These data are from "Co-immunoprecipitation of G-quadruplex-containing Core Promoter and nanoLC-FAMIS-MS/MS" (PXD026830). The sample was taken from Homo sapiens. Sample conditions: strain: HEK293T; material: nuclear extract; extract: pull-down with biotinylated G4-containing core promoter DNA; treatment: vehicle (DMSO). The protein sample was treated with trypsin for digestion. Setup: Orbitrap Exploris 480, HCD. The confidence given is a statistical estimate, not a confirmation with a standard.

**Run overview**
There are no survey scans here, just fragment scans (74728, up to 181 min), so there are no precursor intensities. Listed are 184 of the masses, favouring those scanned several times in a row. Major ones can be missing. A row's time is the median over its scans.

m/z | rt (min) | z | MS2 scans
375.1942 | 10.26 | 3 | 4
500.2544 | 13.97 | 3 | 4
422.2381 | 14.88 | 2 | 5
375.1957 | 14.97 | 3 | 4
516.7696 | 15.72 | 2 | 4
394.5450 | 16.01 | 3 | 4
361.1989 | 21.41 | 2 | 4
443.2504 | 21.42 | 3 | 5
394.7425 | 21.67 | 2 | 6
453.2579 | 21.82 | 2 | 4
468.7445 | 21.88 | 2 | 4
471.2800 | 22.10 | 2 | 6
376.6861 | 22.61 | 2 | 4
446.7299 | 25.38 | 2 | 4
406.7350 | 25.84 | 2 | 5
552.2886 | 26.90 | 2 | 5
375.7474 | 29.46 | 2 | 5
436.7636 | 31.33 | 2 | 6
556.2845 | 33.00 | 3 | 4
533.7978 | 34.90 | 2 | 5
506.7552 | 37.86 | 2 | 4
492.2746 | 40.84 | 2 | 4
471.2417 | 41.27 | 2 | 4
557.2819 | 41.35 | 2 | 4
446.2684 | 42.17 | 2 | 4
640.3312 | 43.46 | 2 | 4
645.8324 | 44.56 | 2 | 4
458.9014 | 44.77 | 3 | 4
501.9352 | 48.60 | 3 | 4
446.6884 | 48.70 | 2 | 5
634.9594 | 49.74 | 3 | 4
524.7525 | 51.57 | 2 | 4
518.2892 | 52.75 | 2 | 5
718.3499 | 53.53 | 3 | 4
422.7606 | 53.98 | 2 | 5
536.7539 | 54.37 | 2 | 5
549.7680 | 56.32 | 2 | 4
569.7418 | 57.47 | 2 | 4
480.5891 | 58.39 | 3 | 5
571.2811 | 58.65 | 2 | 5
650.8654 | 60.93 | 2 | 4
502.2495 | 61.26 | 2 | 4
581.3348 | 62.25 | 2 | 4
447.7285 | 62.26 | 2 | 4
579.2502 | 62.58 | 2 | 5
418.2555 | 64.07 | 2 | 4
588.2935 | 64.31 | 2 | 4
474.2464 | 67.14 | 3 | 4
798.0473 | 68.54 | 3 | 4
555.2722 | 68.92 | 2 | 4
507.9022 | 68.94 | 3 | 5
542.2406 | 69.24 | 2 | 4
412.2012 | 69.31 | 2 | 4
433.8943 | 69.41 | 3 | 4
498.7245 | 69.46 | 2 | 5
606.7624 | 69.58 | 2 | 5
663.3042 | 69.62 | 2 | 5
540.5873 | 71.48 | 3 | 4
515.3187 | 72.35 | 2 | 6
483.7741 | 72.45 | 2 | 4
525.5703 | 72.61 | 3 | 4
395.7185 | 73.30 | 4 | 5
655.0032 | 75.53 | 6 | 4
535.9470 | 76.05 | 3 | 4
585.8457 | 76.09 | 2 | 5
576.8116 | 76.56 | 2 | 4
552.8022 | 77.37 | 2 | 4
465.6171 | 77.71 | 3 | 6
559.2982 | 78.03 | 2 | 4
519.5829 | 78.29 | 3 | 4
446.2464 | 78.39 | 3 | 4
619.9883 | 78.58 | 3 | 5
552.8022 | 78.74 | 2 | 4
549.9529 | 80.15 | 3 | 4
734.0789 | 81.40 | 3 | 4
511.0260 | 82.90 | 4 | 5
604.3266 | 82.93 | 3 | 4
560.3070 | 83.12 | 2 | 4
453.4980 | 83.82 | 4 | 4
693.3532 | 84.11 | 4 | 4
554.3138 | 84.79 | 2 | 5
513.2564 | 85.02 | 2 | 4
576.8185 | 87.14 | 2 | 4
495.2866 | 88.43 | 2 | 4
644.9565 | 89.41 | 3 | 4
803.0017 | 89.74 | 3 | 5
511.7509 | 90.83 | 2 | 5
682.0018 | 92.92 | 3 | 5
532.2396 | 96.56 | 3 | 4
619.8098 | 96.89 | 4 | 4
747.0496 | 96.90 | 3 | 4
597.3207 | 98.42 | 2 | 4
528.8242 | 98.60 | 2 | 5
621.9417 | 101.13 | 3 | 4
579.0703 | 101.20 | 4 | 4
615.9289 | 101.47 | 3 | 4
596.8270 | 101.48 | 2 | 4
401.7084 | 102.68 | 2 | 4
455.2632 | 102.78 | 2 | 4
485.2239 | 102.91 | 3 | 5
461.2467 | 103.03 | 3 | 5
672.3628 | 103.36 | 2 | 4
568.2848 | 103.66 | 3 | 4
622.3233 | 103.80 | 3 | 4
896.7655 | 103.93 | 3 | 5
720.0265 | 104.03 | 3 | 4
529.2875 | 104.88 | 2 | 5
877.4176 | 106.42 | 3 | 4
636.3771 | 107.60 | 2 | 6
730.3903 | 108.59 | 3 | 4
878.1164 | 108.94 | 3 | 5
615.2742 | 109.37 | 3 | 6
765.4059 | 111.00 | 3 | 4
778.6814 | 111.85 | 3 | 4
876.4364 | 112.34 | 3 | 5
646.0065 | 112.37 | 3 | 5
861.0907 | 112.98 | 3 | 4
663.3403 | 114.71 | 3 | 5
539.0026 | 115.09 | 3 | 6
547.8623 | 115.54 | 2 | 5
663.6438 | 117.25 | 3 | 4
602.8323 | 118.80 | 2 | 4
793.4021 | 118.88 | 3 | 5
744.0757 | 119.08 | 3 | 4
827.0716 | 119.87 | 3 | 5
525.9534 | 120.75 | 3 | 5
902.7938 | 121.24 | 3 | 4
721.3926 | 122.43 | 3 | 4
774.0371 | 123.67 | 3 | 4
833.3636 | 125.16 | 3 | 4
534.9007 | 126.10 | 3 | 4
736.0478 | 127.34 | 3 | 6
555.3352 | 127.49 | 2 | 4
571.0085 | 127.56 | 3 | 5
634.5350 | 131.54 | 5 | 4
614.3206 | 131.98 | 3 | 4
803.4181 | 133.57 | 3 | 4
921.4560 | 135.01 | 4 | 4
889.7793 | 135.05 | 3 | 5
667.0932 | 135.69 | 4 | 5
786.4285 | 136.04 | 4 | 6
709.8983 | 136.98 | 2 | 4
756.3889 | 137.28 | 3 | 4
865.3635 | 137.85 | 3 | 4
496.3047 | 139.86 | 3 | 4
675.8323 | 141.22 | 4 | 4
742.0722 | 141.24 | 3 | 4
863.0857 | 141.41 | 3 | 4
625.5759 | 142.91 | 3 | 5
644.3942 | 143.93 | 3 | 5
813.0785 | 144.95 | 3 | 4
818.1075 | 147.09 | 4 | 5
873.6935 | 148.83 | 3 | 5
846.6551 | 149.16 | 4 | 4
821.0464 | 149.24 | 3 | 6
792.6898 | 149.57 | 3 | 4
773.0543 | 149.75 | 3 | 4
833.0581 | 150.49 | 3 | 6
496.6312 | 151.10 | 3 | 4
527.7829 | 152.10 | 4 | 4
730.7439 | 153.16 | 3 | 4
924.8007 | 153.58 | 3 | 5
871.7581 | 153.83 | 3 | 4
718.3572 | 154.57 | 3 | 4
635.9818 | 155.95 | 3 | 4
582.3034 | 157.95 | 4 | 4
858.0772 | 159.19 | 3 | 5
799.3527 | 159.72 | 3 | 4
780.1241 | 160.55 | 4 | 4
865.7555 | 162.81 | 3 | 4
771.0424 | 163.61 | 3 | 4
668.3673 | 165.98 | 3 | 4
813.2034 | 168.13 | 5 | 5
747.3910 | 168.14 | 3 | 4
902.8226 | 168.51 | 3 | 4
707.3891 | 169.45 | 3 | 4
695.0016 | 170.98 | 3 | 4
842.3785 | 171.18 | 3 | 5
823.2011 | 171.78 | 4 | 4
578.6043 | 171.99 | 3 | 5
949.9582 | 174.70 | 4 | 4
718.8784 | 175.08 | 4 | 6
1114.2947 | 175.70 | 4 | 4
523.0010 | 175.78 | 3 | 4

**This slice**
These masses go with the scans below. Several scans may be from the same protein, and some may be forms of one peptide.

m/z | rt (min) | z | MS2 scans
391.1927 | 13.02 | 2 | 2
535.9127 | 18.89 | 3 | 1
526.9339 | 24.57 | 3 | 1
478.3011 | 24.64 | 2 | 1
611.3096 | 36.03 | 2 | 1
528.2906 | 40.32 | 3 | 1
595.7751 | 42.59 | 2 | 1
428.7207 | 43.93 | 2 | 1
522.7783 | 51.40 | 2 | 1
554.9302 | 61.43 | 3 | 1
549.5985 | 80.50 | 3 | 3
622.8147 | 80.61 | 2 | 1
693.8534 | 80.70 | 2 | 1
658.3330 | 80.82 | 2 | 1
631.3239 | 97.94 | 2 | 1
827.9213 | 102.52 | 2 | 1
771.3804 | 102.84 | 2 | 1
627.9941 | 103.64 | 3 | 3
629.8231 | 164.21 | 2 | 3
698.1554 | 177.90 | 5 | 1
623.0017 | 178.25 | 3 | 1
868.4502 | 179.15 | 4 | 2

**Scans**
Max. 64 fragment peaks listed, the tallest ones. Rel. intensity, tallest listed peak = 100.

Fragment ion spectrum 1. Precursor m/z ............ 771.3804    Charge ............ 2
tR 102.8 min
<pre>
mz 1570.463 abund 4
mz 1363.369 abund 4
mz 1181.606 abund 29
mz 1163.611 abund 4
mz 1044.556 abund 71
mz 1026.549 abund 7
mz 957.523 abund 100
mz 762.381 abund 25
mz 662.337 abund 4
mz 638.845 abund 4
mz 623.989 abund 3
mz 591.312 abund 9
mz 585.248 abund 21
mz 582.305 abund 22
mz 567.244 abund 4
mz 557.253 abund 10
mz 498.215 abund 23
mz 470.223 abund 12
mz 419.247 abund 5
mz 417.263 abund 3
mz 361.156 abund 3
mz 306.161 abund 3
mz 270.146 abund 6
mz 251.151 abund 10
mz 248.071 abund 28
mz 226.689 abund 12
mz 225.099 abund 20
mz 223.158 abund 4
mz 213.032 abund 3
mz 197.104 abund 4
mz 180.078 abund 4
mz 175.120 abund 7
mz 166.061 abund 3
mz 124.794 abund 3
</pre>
Peptide call: SC[+57.0215]IHSPVVNELMR (confidence 99%)
From: Nucleolar protein 58 (NOP58, Q9Y2X3)
Peak labels:
* 175.12 = y1 +R
* 306.16 = y2 +M
* 419.25 = y3 +L
* 662.34 = y5 +NE
* 957.52 = y8 +PVV
* 1044.56 = y9 +S
* 1181.61 = y10 +H
* 591.31 = y10++
* 248.07 = b2 +SC[+57.0215]
* 361.16 = b3 +I
* 498.22 = b4 +H
* 585.25 = b5 +S
* 1026.55 = y9-H2O
* 1163.61 = y10-H2O
* 582.31 = y10-H2O++
* 638.85 = y11-H2O++
* 470.22 = a4
* 557.25 = a5
* 762.38 = parent-H2O++
* 197.10 = internal HS-CO
* 223.16 = internal IH-CO
* 225.10 = internal HS
* 251.15 = internal IH

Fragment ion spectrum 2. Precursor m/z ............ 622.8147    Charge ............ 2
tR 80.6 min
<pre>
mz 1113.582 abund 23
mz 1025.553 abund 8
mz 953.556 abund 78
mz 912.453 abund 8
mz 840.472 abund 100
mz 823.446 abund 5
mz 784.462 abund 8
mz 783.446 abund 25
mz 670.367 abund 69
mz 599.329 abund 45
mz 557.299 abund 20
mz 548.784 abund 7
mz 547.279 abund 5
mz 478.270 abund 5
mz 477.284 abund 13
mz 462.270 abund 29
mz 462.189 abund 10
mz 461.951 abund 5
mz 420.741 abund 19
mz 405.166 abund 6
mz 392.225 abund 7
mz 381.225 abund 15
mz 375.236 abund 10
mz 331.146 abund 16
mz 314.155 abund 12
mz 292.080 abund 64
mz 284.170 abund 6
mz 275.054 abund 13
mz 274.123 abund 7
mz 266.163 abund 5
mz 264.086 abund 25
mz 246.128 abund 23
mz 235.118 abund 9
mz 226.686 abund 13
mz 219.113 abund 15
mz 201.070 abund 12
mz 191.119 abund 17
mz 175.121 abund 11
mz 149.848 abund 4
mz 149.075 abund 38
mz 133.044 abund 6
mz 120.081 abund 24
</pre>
Peptide call: MC[+57.0215]LGLAHSLSR (confidence 99%)
From: Nucleolar protein 58 (NOP58, Q9Y2X3)
Peak labels:
* 175.12 = y1 +R
* 375.24 = y3 +LS
* 462.27 = y4 +S
* 599.33 = y5 +H
* 670.37 = y6 +A
* 783.45 = y7 +L
* 392.23 = y7++
* 840.47 = y8 +G
* 420.74 = y8++
* 953.56 = y9 +L
* 477.28 = y9++
* 1113.58 = y10 +C[+57.0215]
* 557.30 = y10++
* 292.08 = b2 +MC[+57.0215]
* 405.17 = b3 +L
* 462.19 = b4 +G
* 823.45 = y8-NH3
* 548.78 = y10-NH3++
* 264.09 = a2
* 246.13 = internal C[+57.0215]L-CO
* 274.12 = internal C[+57.0215]L
* 331.15 = internal C[+57.0215]LG
* 133.04 = imm C(cam)

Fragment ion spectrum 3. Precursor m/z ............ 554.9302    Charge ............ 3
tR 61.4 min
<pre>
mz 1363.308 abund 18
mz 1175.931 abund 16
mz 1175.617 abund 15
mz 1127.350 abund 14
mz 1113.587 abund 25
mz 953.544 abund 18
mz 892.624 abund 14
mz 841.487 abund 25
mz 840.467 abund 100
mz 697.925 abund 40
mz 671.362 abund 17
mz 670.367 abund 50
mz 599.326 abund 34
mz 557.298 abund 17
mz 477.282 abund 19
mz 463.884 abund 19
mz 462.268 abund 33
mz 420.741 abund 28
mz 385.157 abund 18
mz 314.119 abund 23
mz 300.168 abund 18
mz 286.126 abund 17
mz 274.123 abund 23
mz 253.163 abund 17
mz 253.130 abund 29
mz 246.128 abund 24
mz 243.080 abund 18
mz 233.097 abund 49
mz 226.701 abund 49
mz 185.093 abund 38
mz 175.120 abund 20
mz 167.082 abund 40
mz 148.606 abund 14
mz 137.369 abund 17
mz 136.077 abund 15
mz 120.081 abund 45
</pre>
Against scan 2, this peptide measures about 418.15 Da heavier. Shared peaks include that scan's y5, y6, y8, y8++, y9, y9++, y10 and y10++.
Peptide call: EMAAM[+15.9949]C[+57.0215]LGLAHSLSR (confidence 99%)
From: Nucleolar protein 58 (NOP58, Q9Y2X3)
Peak labels:
* 175.12 = y1 +R
* 462.27 = y4 +SLS
* 599.33 = y5 +H
* 300.17 = y5++
* 670.37 = y6 +A
* 840.47 = y8 +GL
* 420.74 = y8++
* 953.54 = y9 +L
* 477.28 = y9++
* 1113.59 = y10 +C[+57.0215]
* 557.30 = y10++
* 243.08 = b2-H2O
* 314.12 = b3-H2O
* 385.16 = b4-H2O
* 233.10 = a2
* 246.13 = internal C[+57.0215]L-CO
* 274.12 = internal C[+57.0215]L

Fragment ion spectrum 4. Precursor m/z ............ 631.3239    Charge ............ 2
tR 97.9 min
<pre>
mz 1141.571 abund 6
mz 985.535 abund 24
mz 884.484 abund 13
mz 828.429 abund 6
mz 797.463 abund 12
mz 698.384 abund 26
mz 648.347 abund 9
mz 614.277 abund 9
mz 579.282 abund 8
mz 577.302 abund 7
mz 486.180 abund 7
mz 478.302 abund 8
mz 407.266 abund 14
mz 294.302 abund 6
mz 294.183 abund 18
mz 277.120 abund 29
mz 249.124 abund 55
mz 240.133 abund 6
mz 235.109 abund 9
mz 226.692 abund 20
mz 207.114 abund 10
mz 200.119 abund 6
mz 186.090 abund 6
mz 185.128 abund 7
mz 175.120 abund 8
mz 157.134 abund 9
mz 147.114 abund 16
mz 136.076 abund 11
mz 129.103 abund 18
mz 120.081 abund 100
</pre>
Peptide call: FETSVGYAIFK (confidence 99%)
From: Nucleolar protein 58 (NOP58, Q9Y2X3)
Peak labels:
* 147.11 = y1 +K
* 294.18 = y2 +F
* 407.27 = y3 +I
* 478.30 = y4 +A
* 698.38 = y6 +GY
* 797.46 = y7 +V
* 884.48 = y8 +S
* 985.54 = y9 +T
* 277.12 = b2 +FE
* 129.10 = y1-H2O
* 249.12 = a2
* 157.13 = internal AI-CO
* 185.13 = internal AI
* 207.11 = internal YA-CO
* 235.11 = internal YA
* 120.08 = imm F
* 136.08 = imm Y

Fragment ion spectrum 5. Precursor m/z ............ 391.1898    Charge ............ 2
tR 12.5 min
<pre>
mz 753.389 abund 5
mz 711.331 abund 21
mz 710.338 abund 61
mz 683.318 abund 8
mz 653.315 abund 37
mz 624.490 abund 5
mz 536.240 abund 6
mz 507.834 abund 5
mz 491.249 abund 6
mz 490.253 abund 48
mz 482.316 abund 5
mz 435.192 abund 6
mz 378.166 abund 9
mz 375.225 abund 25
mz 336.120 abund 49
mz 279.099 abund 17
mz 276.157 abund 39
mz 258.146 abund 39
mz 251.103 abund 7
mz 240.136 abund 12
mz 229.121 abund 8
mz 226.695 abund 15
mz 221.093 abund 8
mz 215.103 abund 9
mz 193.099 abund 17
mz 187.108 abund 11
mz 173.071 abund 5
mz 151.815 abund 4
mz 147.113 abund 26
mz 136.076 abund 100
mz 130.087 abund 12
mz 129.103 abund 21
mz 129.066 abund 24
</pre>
Peptide call: AGYDVEK (confidence 99%)
From: Histone H1.4 (H1-4, P10412) (or a close relative)
Peak labels:
* 147.11 = y1 +K
* 276.16 = y2 +E
* 375.23 = y3 +V
* 490.25 = y4 +D
* 653.32 = y5 +Y
* 710.34 = y6 +G
* 129.07 = b2 +AG
* 129.10 = y1-H2O
* 130.09 = y1-NH3
* 258.15 = y2-H2O
* 187.11 = internal DV-CO
* 193.10 = internal GY-CO
* 215.10 = internal DV
* 221.09 = internal GY
* 229.12 = internal VE
* 251.10 = internal YD-CO
* 279.10 = internal YD
* 336.12 = internal GYD
* 378.17 = internal YDV
* 435.19 = internal GYDV
* 136.08 = imm Y

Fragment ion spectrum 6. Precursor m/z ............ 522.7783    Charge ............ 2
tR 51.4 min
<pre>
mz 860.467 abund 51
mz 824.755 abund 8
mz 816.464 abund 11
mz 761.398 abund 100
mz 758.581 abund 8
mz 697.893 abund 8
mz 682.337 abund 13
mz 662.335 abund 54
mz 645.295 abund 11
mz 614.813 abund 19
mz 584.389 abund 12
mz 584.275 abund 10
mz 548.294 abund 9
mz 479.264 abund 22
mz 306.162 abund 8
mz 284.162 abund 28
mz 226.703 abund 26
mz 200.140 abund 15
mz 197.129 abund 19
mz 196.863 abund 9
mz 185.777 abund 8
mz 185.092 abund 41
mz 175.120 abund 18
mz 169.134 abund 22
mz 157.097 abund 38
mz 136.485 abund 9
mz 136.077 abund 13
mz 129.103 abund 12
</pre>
Against scan 1, the neutral mass is about 497.20 Da lighter. The peaks in common include that scan's y1, y2 and y5.
Peptide call: SPVVNELMR (confidence 99%)
From: Nucleolar protein 58 (NOP58, Q9Y2X3)
Peak labels:
* 175.12 = y1 +R
* 306.16 = y2 +M
* 548.29 = y4 +EL
* 662.34 = y5 +N
* 761.40 = y6 +V
* 860.47 = y7 +V
* 479.26 = y8++ +P
* 185.09 = b2 +SP
* 284.16 = b3 +V
* 645.30 = y5-NH3
* 157.10 = a2
* 169.13 = internal PV-CO
* 197.13 = internal PV

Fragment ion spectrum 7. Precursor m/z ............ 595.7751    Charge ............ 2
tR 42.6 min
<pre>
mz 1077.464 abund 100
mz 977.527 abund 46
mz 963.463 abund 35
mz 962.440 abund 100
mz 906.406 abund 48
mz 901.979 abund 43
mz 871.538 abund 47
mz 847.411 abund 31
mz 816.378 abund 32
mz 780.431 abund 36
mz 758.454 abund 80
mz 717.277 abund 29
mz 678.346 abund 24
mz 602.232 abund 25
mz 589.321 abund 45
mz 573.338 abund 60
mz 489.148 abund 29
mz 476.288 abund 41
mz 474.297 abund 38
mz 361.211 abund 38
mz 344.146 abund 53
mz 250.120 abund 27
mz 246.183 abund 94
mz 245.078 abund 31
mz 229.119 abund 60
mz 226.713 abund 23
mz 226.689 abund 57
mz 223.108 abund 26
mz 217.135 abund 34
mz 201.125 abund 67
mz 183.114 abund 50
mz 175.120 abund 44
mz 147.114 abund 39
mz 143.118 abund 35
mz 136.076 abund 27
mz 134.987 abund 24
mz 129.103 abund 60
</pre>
Peptide call: LDDEEDLDVK (confidence 99%)
From: Pre-mRNA-splicing factor 38B (PRPF38B, Q5VTL8)
Peak labels:
* 147.11 = y1 +K
* 246.18 = y2 +V
* 361.21 = y3 +D
* 474.30 = y4 +L
* 589.32 = y5 +D
* 847.41 = y7 +EE
* 962.44 = y8 +D
* 1077.46 = y9 +D
* 229.12 = b2 +LD
* 344.15 = b3 +D
* 602.23 = b5 +EE
* 129.10 = y1-H2O
* 201.13 = a2
* 245.08 = internal DE
* 489.15 = internal DDEE

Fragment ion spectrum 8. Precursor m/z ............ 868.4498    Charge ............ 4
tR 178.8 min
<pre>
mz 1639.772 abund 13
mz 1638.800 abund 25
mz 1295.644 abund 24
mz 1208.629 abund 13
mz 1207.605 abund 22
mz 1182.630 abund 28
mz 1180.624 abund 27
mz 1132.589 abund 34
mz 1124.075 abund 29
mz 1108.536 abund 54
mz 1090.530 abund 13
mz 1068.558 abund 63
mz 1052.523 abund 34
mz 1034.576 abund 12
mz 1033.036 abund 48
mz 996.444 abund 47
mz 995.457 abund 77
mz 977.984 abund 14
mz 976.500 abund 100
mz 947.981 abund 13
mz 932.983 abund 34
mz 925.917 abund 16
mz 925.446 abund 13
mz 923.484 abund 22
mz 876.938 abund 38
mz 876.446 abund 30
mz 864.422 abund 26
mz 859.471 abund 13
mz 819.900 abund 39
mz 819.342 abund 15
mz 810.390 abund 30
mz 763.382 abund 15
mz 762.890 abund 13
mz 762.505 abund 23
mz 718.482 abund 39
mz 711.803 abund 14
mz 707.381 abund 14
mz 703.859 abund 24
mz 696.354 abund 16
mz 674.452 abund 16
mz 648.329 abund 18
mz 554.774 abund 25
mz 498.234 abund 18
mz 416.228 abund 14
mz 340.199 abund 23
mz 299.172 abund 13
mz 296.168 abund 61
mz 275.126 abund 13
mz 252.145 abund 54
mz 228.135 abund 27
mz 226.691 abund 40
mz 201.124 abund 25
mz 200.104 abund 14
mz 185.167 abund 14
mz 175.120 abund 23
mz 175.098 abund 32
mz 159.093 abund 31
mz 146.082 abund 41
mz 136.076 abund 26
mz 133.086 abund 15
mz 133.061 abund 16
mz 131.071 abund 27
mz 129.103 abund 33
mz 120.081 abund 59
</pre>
Peptide call: FSADKVDTMIVQAISLLDDLDKELNNYIMR (confidence 90%)
From: Nucleolar protein 58 (NOP58, Q9Y2X3)
Peak labels:
* 175.12 = y1 +R
* 696.35 = y5
* 810.39 = y6 +N
* 923.48 = y7 +L
* 1052.52 = y8 +E
* 1180.62 = y9 +K
* 1295.64 = y10 +D
* 1638.80 = y13 +DDL
* 819.90 = y13++
* 876.45 = y14++ +L
* 932.98 = y15++ +L
* 976.50 = y16++ +S
* 1033.04 = y17++ +I
* 1068.56 = y18++ +A
* 1132.59 = y19++ +Q
* 648.33 = b6
* 864.42 = b8 +DT
* 995.46 = b9 +M
* 498.23 = b9++
* 1108.54 = b10 +I
* 554.77 = b10++
* 1207.61 = b11 +V
* 703.86 = b13++ +QA
* 1124.08 = y19-NH3++
* 1090.53 = b10-H2O
* 200.10 = internal QA
* 201.12 = internal IS
* 228.14 = internal VQ
* 299.17 = internal VQA
* 120.08 = imm F
* 136.08 = imm Y

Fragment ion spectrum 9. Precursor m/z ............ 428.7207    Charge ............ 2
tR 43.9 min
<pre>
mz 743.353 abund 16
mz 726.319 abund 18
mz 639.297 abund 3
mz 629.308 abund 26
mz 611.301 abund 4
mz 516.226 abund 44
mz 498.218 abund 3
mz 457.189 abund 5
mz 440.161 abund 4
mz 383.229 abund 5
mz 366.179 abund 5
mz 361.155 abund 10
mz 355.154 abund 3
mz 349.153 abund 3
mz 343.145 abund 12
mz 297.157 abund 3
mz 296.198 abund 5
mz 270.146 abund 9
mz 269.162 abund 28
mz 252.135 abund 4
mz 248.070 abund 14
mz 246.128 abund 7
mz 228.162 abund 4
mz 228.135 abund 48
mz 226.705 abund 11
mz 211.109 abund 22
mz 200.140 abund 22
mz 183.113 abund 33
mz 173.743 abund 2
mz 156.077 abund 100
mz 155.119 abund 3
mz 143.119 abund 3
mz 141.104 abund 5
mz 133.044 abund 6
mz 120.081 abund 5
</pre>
Peptide call: LNLSC[+57.0215]IH (confidence 99%)
From: Nucleolar protein 58 (NOP58, Q9Y2X3)
Peak labels:
* 156.08 = y1 +H
* 269.16 = y2 +I
* 516.23 = y4 +SC[+57.0215]
* 629.31 = y5 +L
* 743.35 = y6 +N
* 228.14 = b2 +LN
* 498.22 = y4-H2O
* 611.30 = y5-H2O
* 211.11 = b2-NH3
* 200.14 = a2
* 248.07 = internal SC[+57.0215]
* 343.15 = internal LSC[+57.0215]-H2O
* 361.16 = internal LSC[+57.0215]
* 133.04 = imm C(cam)

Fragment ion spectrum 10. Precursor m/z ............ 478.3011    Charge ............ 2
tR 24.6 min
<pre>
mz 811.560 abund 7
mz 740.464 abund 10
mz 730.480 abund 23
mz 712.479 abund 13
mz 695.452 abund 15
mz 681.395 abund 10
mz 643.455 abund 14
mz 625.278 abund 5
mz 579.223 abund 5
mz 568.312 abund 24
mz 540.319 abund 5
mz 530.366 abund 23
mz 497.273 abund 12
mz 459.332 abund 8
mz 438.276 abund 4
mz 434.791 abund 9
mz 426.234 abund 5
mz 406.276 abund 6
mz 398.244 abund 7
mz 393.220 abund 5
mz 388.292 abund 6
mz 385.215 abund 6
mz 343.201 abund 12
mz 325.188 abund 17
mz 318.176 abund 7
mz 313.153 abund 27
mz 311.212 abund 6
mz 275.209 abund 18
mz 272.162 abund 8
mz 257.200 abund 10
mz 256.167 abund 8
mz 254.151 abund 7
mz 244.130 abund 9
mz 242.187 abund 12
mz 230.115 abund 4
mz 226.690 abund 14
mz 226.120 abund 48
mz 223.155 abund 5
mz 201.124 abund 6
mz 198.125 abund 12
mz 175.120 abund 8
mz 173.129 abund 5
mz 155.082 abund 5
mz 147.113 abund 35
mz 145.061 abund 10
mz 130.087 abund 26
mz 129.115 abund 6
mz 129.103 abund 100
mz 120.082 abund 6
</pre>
Peptide call: SGVS[-18.0106]LAALKK (confidence 85%); alternatively other (confidence 15%)
From: Histone H1.4 (H1-4, P10412) (or a close relative)
Peak labels:
* 147.11 = y1 +K
* 275.21 = y2 +K
* 388.29 = y3 +L
* 459.33 = y4 +A
* 530.37 = y5 +A
* 643.46 = y6 +L
* 712.48 = y7 +S[-18.0106]
* 406.28 = y8++ +V
* 434.79 = y9++ +G
* 145.06 = b2 +SG
* 244.13 = b3 +V
* 313.15 = b4 +S[-18.0106]
* 426.23 = b5 +L
* 497.27 = b6 +A
* 568.31 = b7 +A
* 681.40 = b8 +L
* 129.10 = y1-H2O
* 130.09 = y1-NH3
* 257.20 = y2-H2O
* 695.45 = y7-NH3
* 226.12 = b3-H2O
* 398.24 = a5
* 540.32 = a7
* 242.19 = internal LK
* 254.15 = internal S[-18.0106]LA
* 256.17 = internal LAA
* 325.19 = internal S[-18.0106]LAA

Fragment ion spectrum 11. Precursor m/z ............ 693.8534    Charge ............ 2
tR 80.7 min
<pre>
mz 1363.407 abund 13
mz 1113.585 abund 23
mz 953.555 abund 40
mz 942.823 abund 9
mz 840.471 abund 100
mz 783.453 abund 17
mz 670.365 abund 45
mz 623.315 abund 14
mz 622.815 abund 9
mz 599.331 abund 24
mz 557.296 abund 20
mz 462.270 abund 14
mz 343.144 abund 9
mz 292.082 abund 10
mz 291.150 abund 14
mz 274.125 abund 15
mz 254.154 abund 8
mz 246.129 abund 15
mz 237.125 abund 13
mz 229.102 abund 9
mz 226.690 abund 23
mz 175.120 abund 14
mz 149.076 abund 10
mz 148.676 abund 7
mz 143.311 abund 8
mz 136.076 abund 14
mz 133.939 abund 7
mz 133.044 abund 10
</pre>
Relative to scan 2, this peptide measures about 142.08 Da heavier. Recurring here: scan 2's y4, y5, y6, y7, y8, y9, y10 and y10++.
Peptide call: AAMC[+57.0215]LGLAHSLSR (confidence 99%)
From: Nucleolar protein 58 (NOP58, Q9Y2X3)
Peak labels:
* 175.12 = y1 +R
* 462.27 = y4 +SLS
* 599.33 = y5 +H
* 670.37 = y6 +A
* 783.45 = y7 +L
* 840.47 = y8 +G
* 953.56 = y9 +L
* 1113.59 = y10 +C[+57.0215]
* 557.30 = y10++
* 622.82 = y11++ +M
* 274.13 = b3 +AAM
* 246.13 = a3
* 292.08 = internal MC[+57.0215]
* 133.04 = imm C(cam)
* 623.32 = y11++ isotope

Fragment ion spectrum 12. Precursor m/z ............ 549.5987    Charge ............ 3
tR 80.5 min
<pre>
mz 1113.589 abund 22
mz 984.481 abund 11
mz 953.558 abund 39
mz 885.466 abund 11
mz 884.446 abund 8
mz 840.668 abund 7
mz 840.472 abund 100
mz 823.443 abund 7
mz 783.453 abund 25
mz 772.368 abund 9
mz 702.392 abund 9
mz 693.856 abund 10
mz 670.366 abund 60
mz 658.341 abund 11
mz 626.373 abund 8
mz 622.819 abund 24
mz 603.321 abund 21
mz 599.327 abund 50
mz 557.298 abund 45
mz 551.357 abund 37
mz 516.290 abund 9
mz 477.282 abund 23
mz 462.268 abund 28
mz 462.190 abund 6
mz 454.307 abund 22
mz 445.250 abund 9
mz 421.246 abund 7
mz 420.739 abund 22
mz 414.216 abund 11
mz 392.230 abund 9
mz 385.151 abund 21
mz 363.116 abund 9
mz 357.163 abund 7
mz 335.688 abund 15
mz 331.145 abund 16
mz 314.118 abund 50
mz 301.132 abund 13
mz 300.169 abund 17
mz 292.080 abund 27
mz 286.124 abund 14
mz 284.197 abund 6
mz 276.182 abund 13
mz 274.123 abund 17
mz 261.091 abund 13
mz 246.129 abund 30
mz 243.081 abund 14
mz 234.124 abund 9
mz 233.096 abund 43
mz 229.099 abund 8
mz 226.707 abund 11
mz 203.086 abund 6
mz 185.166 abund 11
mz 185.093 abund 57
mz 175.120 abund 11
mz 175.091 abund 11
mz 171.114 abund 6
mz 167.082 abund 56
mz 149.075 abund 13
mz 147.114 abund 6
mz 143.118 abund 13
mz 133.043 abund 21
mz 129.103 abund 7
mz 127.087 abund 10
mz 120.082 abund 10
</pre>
Against scan 3, this peptide measures about 15.99 Da lighter. Shared peaks include scan 3's y5++, y6, y8, y8++, y9, y9++, y10 and y10++.
Peptide call: EMAAMC[+57.0215]LGLAHSLSR (confidence 99%)
From: Nucleolar protein 58 (NOP58, Q9Y2X3)
Peak labels:
* 175.12 = y1 +R
* 462.27 = y4 +SLS
* 599.33 = y5 +H
* 300.17 = y5++
* 670.37 = y6 +A
* 335.69 = y6++
* 783.45 = y7 +L
* 392.23 = y7++
* 840.47 = y8 +G
* 420.74 = y8++
* 953.56 = y9 +L
* 477.28 = y9++
* 1113.59 = y10 +C[+57.0215]
* 557.30 = y10++
* 622.82 = y11++ +M
* 658.34 = y12++ +A
* 693.86 = y13++ +A
* 261.09 = b2 +EM
* 823.44 = y8-NH3
* 243.08 = b2-H2O
* 314.12 = b3-H2O
* 385.15 = b4-H2O
* 233.10 = a2
* 143.12 = internal LG-CO
* 171.11 = internal LG
* 175.09 = internal MA-CO
* 203.09 = internal MA
* 246.13 = internal C[+57.0215]L-CO
* 274.12 = internal C[+57.0215]L
* 284.20 = internal LGL
* 292.08 = internal MC[+57.0215]
* 331.15 = internal C[+57.0215]LG
* 363.12 = internal AMC[+57.0215]
* 133.04 = imm C(cam)
Likely also present: YHILVEGDGIPPPIK, 3+, precursor 549.98. Ions: y1 147.11, b2 301.13, b3 414.22, y4 454.31, y5 551.36, b5 626.37, b9 984.48

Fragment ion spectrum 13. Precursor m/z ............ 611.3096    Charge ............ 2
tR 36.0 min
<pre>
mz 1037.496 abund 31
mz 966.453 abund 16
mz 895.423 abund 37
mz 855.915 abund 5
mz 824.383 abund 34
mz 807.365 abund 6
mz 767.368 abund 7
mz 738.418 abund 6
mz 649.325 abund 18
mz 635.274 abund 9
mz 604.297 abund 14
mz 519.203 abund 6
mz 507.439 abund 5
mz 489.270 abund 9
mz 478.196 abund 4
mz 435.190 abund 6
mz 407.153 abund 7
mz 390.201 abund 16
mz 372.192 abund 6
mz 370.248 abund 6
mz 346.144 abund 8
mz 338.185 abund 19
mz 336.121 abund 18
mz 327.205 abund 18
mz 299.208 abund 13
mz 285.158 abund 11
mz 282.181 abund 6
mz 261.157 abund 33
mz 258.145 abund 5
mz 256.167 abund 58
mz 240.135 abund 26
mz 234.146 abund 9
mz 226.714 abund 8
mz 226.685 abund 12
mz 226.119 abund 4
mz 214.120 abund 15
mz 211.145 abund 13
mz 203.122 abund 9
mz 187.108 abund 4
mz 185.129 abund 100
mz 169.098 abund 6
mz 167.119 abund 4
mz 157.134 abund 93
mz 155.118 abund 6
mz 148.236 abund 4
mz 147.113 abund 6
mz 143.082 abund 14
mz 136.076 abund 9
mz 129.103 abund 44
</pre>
Peptide call: ALAAAGYDVEKN (confidence 99%)
From: Histone H1.4 (H1-4, P10412) (or a close relative)
Peak labels:
* 261.16 = y2 +KN
* 390.20 = y3 +E
* 489.27 = y4 +V
* 604.30 = y5 +D
* 767.37 = y6 +Y
* 824.38 = y7 +G
* 895.42 = y8 +A
* 966.45 = y9 +A
* 1037.50 = y10 +A
* 185.13 = b2 +AL
* 256.17 = b3 +A
* 327.21 = b4 +A
* 372.19 = y3-H2O
* 167.12 = b2-H2O
* 157.13 = a2
* 299.21 = a4
* 143.08 = internal AA
* 214.12 = internal AAA
* 240.14 = internal EK-H2O
* 258.15 = internal EK
* 336.12 = internal GYD
* 435.19 = internal GYDV
* 136.08 = imm Y

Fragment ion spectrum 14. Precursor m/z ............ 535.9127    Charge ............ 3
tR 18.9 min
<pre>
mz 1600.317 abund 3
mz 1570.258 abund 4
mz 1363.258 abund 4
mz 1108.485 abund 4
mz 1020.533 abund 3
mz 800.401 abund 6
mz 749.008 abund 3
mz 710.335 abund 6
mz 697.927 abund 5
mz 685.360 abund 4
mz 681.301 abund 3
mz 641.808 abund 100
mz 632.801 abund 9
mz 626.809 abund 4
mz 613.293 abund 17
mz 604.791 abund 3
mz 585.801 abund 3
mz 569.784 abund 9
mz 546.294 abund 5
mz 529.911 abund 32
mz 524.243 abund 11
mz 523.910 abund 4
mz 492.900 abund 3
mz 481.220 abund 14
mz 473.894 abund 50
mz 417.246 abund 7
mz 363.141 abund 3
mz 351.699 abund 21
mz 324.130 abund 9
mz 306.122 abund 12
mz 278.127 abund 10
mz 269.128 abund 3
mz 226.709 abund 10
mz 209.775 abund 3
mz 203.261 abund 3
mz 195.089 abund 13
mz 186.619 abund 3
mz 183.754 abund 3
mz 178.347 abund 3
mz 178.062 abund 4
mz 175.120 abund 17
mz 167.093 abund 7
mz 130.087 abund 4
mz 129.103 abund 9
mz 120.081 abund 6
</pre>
Peptide call: EGHGSSSFDRELER (confidence 99%)
From: Pre-mRNA-splicing factor 38B (PRPF38B, Q5VTL8)
Peak labels:
* 175.12 = y1 +R
* 417.25 = y3 +LE
* 546.29 = y4 +E
* 351.70 = y5++ +R
* 569.78 = y9++
* 613.29 = y10++ +S
* 641.81 = y11++ +G
* 710.34 = y12++ +H
* 473.89 = y12+++
* 492.90 = y13+++ +G
* 324.13 = b3 +EGH
* 685.36 = y5-NH3
* 800.40 = y6-NH3
* 604.79 = y10-NH3++
* 632.80 = y11-H2O++
* 306.12 = b3-H2O
* 363.14 = b4-H2O
* 529.91 = parent-H2O+++
* 167.09 = internal GH-CO
* 195.09 = internal GH
* 120.08 = imm F

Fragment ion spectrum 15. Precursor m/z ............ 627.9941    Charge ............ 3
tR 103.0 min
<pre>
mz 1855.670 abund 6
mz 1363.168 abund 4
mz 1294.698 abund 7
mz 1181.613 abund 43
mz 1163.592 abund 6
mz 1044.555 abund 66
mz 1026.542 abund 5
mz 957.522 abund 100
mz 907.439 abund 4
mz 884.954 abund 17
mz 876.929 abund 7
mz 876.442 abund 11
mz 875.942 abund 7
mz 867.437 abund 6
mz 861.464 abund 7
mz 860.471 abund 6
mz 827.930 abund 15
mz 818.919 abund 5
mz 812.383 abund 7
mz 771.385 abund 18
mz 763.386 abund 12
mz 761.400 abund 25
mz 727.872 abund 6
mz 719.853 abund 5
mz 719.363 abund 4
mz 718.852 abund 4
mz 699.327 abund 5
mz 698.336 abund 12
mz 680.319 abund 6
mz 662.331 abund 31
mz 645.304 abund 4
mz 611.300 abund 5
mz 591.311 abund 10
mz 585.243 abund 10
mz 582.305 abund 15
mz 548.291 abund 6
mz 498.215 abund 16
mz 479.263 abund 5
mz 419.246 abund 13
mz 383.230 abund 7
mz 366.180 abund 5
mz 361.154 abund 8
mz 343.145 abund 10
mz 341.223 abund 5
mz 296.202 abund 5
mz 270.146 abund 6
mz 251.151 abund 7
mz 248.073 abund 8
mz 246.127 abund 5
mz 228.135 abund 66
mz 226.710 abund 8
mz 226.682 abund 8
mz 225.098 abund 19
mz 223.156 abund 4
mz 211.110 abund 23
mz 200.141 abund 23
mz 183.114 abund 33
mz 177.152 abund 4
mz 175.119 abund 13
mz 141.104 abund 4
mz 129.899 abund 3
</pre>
Relative to scan 1, the neutral mass is about 340.21 Da heavier. The peaks in common include scan 1's y1, y3, y5, y8, y9, y10 and y10++.
Peptide call: LNLSC[+57.0215]IHSPVVNELMR (confidence 99%)
From: Nucleolar protein 58 (NOP58, Q9Y2X3)
Peak labels:
* 175.12 = y1 +R
* 419.25 = y3 +LM
* 548.29 = y4 +E
* 662.33 = y5 +N
* 761.40 = y6 +V
* 860.47 = y7 +V
* 957.52 = y8 +P
* 479.26 = y8++
* 1044.56 = y9 +S
* 1181.61 = y10 +H
* 591.31 = y10++
* 1294.70 = y11 +I
* 727.87 = y12++ +C[+57.0215]
* 771.39 = y13++ +S
* 827.93 = y14++ +L
* 884.95 = y15++ +N
* 228.14 = b2 +LN
* 341.22 = b3 +L
* 645.30 = y5-NH3
* 1026.54 = y9-H2O
* 582.31 = y10-H2O++
* 818.92 = y14-H2O++
* 875.94 = y15-H2O++
* 876.44 = y15-NH3++
* 211.11 = b2-NH3
* 200.14 = a2
* 223.16 = internal IH-CO
* 225.10 = internal HS
* 248.07 = internal SC[+57.0215]
* 251.15 = internal IH
* 343.15 = internal LSC[+57.0215]-H2O
* 361.15 = internal LSC[+57.0215]
* 383.23 = internal SPVV
* 498.22 = internal SC[+57.0215]IH

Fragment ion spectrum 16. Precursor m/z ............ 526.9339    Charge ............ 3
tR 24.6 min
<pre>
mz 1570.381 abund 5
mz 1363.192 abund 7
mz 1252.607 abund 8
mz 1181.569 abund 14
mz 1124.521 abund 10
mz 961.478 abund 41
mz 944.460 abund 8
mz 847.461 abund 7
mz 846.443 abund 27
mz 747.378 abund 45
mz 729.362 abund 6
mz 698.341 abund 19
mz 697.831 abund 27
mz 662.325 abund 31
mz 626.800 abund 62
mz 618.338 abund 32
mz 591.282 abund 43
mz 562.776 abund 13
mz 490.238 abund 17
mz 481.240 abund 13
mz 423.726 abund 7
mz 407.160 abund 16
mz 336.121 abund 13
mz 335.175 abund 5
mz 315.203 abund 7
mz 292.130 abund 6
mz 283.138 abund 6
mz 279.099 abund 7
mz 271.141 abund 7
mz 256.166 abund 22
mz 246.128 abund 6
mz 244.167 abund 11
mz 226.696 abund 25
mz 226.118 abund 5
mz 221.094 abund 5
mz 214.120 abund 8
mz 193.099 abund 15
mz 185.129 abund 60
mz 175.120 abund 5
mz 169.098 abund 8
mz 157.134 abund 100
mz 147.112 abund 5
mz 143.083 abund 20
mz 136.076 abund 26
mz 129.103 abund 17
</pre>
Compared with scan 13, the neutral mass is about 357.18 Da heavier. The peaks in common include that scan's b2 and b3. Shifted by that mass: that scan's y2 to 618.34 (y5 here), y3 to 747.38 (y6 here), y4 to 846.44 (y7 here), y6 to 1124.52 (y9 here), y7 to 1181.57 (y10 here).
Peptide call: ALAAAGYDVEKNNSR (confidence 99%)
From: Histone H1.4 (H1-4, P10412) (or a close relative)
Peak labels:
* 175.12 = y1 +R
* 490.24 = y4 +NNS
* 618.34 = y5 +K
* 747.38 = y6 +E
* 846.44 = y7 +V
* 423.73 = y7++
* 481.24 = y8++ +D
* 1124.52 = y9 +Y
* 562.78 = y9++
* 1181.57 = y10 +G
* 591.28 = y10++
* 1252.61 = y11 +A
* 626.80 = y11++
* 662.33 = y12++ +A
* 697.83 = y13++ +A
* 185.13 = b2 +AL
* 256.17 = b3 +A
* 961.48 = b10
* 729.36 = y6-H2O
* 944.46 = y8-NH3
* 157.13 = a2
* 143.08 = internal AA
* 193.10 = internal GY-CO
* 214.12 = internal AAA
* 221.09 = internal GY
* 271.14 = internal AAAG
* 279.10 = internal YD
* 292.13 = internal AGY
* 336.12 = internal GYD
* 407.16 = internal AGYD
* 136.08 = imm Y

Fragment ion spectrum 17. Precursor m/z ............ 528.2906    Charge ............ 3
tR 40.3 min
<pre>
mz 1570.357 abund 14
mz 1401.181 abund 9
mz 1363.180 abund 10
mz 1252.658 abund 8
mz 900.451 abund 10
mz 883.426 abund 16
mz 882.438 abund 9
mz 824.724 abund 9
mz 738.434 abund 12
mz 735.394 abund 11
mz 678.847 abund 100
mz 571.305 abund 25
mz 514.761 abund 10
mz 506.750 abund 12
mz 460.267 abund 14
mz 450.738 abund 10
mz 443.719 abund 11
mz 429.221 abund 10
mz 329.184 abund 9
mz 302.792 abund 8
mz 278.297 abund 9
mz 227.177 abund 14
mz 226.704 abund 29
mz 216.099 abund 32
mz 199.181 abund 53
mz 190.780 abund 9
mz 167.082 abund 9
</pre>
Peptide call: LISQIQPEVDRER (confidence 99%)
From: Lymphoid-specific helicase (HELLS, Q9NRZ9)
Peak labels:
* 460.27 = y3 +RER
* 900.45 = y7
* 450.74 = y7++
* 514.76 = y8++ +Q
* 571.31 = y9++ +I
* 678.85 = y11++ +SQ
* 735.39 = y12++ +I
* 227.18 = b2 +LI
* 882.44 = y7-H2O
* 883.43 = y7-NH3
* 1252.66 = y10-NH3
* 199.18 = a2
* 216.10 = internal SQ
* 329.18 = internal ISQ

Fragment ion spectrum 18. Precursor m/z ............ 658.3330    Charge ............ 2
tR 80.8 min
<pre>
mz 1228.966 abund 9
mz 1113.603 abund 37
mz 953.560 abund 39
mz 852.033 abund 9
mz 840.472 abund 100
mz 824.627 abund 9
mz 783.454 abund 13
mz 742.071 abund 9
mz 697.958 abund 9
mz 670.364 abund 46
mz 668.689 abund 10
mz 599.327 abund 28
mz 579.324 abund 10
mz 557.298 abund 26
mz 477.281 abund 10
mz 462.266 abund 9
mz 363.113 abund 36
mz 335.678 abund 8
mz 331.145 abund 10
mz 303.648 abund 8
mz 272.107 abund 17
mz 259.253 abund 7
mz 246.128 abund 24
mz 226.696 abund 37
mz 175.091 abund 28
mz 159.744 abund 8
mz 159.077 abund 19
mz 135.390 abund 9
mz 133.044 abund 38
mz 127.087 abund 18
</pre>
Compared with scan 2, this peptide measures about 71.04 Da heavier. Recurring here: that scan's y5, y6, y7, y8, y9, y9++, y10 and y10++. Shifted by that mass: that scan's b2 to 363.11 (b3 here).
Peptide call: AMC[+57.0215]LGLAHSLSR (confidence 99%)
From: Nucleolar protein 58 (NOP58, Q9Y2X3)
Peak labels:
* 462.27 = y4
* 599.33 = y5 +H
* 670.36 = y6 +A
* 783.45 = y7 +L
* 840.47 = y8 +G
* 953.56 = y9 +L
* 477.28 = y9++
* 1113.60 = y10 +C[+57.0215]
* 557.30 = y10++
* 363.11 = b3 +AMC[+57.0215]
* 175.09 = a2
* 331.15 = internal C[+57.0215]LG
* 133.04 = imm C(cam)

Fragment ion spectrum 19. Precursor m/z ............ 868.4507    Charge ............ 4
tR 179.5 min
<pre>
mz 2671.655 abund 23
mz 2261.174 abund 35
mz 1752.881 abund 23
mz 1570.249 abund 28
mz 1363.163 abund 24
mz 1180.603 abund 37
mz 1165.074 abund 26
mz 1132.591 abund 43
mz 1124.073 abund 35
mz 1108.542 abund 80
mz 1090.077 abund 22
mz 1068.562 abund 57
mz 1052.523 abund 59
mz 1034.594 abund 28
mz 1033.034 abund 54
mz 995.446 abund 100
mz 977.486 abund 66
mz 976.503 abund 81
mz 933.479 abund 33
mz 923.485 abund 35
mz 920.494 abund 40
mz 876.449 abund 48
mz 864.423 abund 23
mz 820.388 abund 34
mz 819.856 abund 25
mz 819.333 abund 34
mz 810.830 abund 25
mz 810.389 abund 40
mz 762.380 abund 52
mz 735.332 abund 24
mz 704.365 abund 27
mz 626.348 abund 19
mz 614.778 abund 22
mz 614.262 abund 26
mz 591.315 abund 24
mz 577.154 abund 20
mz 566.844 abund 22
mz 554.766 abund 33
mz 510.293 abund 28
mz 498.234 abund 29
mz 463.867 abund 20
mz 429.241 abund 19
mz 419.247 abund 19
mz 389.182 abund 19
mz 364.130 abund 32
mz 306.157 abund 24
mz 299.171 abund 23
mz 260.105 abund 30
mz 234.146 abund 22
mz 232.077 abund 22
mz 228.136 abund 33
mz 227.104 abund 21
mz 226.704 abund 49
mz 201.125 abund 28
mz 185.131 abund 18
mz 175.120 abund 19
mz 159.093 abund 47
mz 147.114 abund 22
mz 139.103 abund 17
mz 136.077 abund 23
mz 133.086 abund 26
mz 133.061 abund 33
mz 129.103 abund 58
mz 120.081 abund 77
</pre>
The same precursor as scan 8. Recurring here: that scan's y7, y8, y9, y14++, y16++, y17++, y18++ and y19++.
Peptide call: FSADKVDTMIVQAISLLDDLDKELNNYIMR (confidence 90%)
From: Nucleolar protein 58 (NOP58, Q9Y2X3)
Peak labels:
* 175.12 = y1 +R
* 306.16 = y2 +M
* 419.25 = y3 +I
* 810.39 = y6 +NNY
* 923.49 = y7 +L
* 1052.52 = y8 +E
* 1180.60 = y9 +K
* 762.38 = y12++ +DLD
* 876.45 = y14++ +LD
* 976.50 = y16++ +SL
* 1033.03 = y17++ +I
* 1068.56 = y18++ +A
* 1132.59 = y19++ +Q
* 864.42 = b8
* 995.45 = b9 +M
* 498.23 = b9++
* 1108.54 = b10 +I
* 554.77 = b10++
* 1124.07 = y19-NH3++
* 185.13 = internal AI
* 201.13 = internal IS
* 228.14 = internal VQ
* 299.17 = internal VQA
* 120.08 = imm F
* 136.08 = imm Y

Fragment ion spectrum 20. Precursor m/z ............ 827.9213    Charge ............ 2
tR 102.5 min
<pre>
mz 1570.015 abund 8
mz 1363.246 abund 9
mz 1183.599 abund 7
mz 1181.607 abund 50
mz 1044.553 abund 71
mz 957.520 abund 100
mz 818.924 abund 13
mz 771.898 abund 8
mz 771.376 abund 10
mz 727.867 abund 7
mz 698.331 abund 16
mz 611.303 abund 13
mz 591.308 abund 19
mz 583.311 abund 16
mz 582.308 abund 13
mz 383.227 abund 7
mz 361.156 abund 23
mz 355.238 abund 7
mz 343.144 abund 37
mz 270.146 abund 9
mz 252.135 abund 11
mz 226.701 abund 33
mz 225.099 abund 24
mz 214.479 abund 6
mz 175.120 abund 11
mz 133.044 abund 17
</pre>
Against scan 1, this peptide measures about 113.08 Da heavier. Shared peaks include that scan's y1, y8, y9, y10 and y10++. Moved by the same mass: that scan's b2 to 361.16 (b3 here), b4 to 611.30 (b5 here), b5 to 698.33 (b6 here).
Peptide call: LSC[+57.0215]IHSPVVNELMR (confidence 99%)
From: Nucleolar protein 58 (NOP58, Q9Y2X3)
Peak labels:
* 175.12 = y1 +R
* 957.52 = y8
* 1044.55 = y9 +S
* 1181.61 = y10 +H
* 591.31 = y10++
* 727.87 = y12++ +C[+57.0215]I
* 771.38 = y13++ +S
* 361.16 = b3 +LSC[+57.0215]
* 611.30 = b5 +IH
* 698.33 = b6 +S
* 582.31 = y10-H2O++
* 343.14 = b3-H2O
* 818.92 = parent-H2O++
* 225.10 = internal HS
* 383.23 = internal SPVV
* 133.04 = imm C(cam)

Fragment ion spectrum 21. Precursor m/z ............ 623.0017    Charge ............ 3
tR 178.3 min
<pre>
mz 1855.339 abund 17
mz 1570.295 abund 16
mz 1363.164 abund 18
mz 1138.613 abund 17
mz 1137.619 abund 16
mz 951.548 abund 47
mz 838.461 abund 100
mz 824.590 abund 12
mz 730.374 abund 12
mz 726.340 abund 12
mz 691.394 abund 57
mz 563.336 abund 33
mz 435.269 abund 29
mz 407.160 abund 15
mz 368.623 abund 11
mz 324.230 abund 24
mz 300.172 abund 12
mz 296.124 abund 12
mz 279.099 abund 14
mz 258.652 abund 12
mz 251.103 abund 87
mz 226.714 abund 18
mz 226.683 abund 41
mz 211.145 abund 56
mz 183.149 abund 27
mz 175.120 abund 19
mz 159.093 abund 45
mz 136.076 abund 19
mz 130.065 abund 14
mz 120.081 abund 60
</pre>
Peptide call: DYQPLLWIFQQLFR (confidence 99%)
From: pre-rRNA 2'-O-ribose RNA methyltransferase FTSJ3 (FTSJ3, Q8IY81)
Peak labels:
* 175.12 = y1 +R
* 435.27 = y3 +LF
* 563.34 = y4 +Q
* 691.39 = y5 +Q
* 838.46 = y6 +F
* 951.55 = y7 +I
* 1137.62 = y8 +W
* 279.10 = b2 +DY
* 407.16 = b3 +Q
* 730.37 = b6 +PLL
* 251.10 = a2
* 183.15 = internal PL-CO
* 211.15 = internal PL
* 300.17 = internal LW
* 324.23 = internal PLL
* 120.08 = imm F
* 136.08 = imm Y
* 159.09 = imm W
* 1138.61 = y8 isotope

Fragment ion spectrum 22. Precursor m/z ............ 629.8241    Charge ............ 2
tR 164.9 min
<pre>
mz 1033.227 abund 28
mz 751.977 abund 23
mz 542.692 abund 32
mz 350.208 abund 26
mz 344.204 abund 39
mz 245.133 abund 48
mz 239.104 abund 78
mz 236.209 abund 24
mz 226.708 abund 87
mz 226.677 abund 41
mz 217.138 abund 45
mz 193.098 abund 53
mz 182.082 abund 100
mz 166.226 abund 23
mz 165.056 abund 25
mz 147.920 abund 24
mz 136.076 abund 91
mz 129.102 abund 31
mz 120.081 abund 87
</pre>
Peptide call: MLVLFETSVGY (confidence 80%); alternatively other (confidence 20%)
From: Nucleolar protein 58 (NOP58, Q9Y2X3), if the peptide is right
Peak labels:
* 182.08 = y1 +Y
* 239.10 = y2 +G
* 245.13 = b2 +ML
* 344.20 = b3 +V
* 217.14 = a2
* 120.08 = imm F
* 136.08 = imm Y

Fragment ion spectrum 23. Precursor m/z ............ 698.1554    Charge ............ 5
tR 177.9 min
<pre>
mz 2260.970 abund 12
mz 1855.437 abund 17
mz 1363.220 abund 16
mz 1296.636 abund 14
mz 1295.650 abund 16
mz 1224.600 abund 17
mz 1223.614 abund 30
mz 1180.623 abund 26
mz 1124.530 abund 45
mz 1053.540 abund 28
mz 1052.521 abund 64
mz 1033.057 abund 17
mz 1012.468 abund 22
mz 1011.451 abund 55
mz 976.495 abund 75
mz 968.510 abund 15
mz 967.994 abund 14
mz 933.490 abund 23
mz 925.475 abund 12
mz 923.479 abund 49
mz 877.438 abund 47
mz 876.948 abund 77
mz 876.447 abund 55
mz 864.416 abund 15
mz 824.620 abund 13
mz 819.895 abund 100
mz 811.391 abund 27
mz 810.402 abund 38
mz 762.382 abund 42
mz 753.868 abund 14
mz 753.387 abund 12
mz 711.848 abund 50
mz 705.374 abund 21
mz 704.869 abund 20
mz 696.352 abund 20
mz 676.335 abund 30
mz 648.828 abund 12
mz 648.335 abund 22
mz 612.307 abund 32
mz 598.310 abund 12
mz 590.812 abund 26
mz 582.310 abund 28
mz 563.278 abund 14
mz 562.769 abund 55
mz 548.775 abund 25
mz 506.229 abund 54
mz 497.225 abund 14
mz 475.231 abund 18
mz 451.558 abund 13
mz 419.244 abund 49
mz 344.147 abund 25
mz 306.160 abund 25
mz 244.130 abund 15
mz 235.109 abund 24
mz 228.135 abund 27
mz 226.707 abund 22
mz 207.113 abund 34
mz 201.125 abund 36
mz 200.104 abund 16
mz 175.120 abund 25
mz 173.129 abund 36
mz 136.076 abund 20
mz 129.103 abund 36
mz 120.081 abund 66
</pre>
Relative to scan 19, this peptide measures about 15.97 Da heavier. The peaks in common include scan 19's y3, y6, y7, y8, y9, y12++, y14++ and y16++. Shifted by that mass, divided by the ion's charge: that scan's b9++ to 506.23, b10 to 1124.53.
Peptide call: FSADKVDTM[+15.9949]IVQAISLLDDLDKELNNYIMR (confidence 99%)
From: Nucleolar protein 58 (NOP58, Q9Y2X3)
Peak labels:
* 175.12 = y1 +R
* 306.16 = y2 +M
* 419.24 = y3 +I
* 582.31 = y4 +Y
* 696.35 = y5 +N
* 810.40 = y6 +N
* 923.48 = y7 +L
* 1052.52 = y8 +E
* 1180.62 = y9 +K
* 590.81 = y9++
* 1295.65 = y10 +D
* 704.87 = y11++ +L
* 762.38 = y12++ +D
* 819.90 = y13++ +D
* 876.45 = y14++ +L
* 976.50 = y16++ +SL
* 235.11 = b2 +FS
* 648.34 = b6
* 864.42 = b8 +DT
* 1011.45 = b9 +M[+15.9949]
* 506.23 = b9++
* 1124.53 = b10 +I
* 562.77 = b10++
* 1223.61 = b11 +V
* 612.31 = b11++
* 676.34 = b12++ +Q
* 711.85 = b13++ +A
* 753.39 = y12-H2O++
* 753.87 = y12-NH3++
* 811.39 = y13-NH3++
* 967.99 = y16-NH3++
* 497.23 = b9-H2O++
* 207.11 = a2
* 173.13 = internal IS-CO
* 200.10 = internal QA
* 201.13 = internal IS
* 228.14 = internal VQ
* 244.13 = internal DK
* 344.15 = internal LDD
* 120.08 = imm F
* 136.08 = imm Y
* 705.37 = y11++ isotope
* 876.95 = y14++ isotope

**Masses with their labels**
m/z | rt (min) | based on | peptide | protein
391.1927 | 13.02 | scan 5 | AGYDVEK | H1-4 (or a close relative)
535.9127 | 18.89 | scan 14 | EGHGSSSFDRELER | PRPF38B
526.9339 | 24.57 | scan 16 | ALAAAGYDVEKNNSR | H1-4 (or a close relative)
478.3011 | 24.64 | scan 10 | SGVS[-18.0106]LAALKK | H1-4 (or a close relative)
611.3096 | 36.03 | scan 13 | ALAAAGYDVEKN | H1-4 (or a close relative)
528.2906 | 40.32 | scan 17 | LISQIQPEVDRER | HELLS
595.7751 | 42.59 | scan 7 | LDDEEDLDVK | PRPF38B
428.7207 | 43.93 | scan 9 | LNLSC[+57.0215]IH | NOP58
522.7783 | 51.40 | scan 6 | SPVVNELMR | NOP58
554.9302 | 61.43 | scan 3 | EMAAM[+15.9949]C[+57.0215]LGLAHSLSR | NOP58
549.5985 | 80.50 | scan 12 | EMAAMC[+57.0215]LGLAHSLSR | NOP58
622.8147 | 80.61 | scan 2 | MC[+57.0215]LGLAHSLSR | NOP58
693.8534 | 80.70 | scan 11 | AAMC[+57.0215]LGLAHSLSR | NOP58
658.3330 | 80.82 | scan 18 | AMC[+57.0215]LGLAHSLSR | NOP58
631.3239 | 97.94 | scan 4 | FETSVGYAIFK | NOP58
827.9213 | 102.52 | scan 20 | LSC[+57.0215]IHSPVVNELMR | NOP58
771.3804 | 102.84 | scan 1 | SC[+57.0215]IHSPVVNELMR | NOP58
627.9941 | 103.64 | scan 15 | LNLSC[+57.0215]IHSPVVNELMR | NOP58
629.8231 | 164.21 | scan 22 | MLVLFETSVGY (uncertain) | NOP58, if the peptide is right
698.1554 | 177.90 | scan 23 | FSADKVDTM[+15.9949]IVQAISLLDDLDKELNNYIMR | NOP58
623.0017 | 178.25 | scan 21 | DYQPLLWIFQQLFR | FTSJ3
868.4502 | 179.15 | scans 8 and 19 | FSADKVDTMIVQAISLLDDLDKELNNYIMR | NOP58

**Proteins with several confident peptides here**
- Scans 1, 2, 3, 4, 6, 8, 9, 11, 12, 15, 18, 19, 20 and 23: 11 peptides of Nucleolar protein 58 (NOP58, Q9Y2X3). These scans cover residues 5-15, 102-117, 134-148 and 153-182 of its 529 residues. Scan 22 may belong here too.
- Scans 5, 10, 13 and 16: 4 peptides of Histone H1.4 (H1-4, P10412). These scans cover residues 55-79 of its 219 residues. Each could also come from a close relative.
- Scans 7 and 14: 2 peptides of Pre-mRNA-splicing factor 38B (PRPF38B, Q5VTL8). These scans cover residues 182-191 and 284-297 of its 546 residues.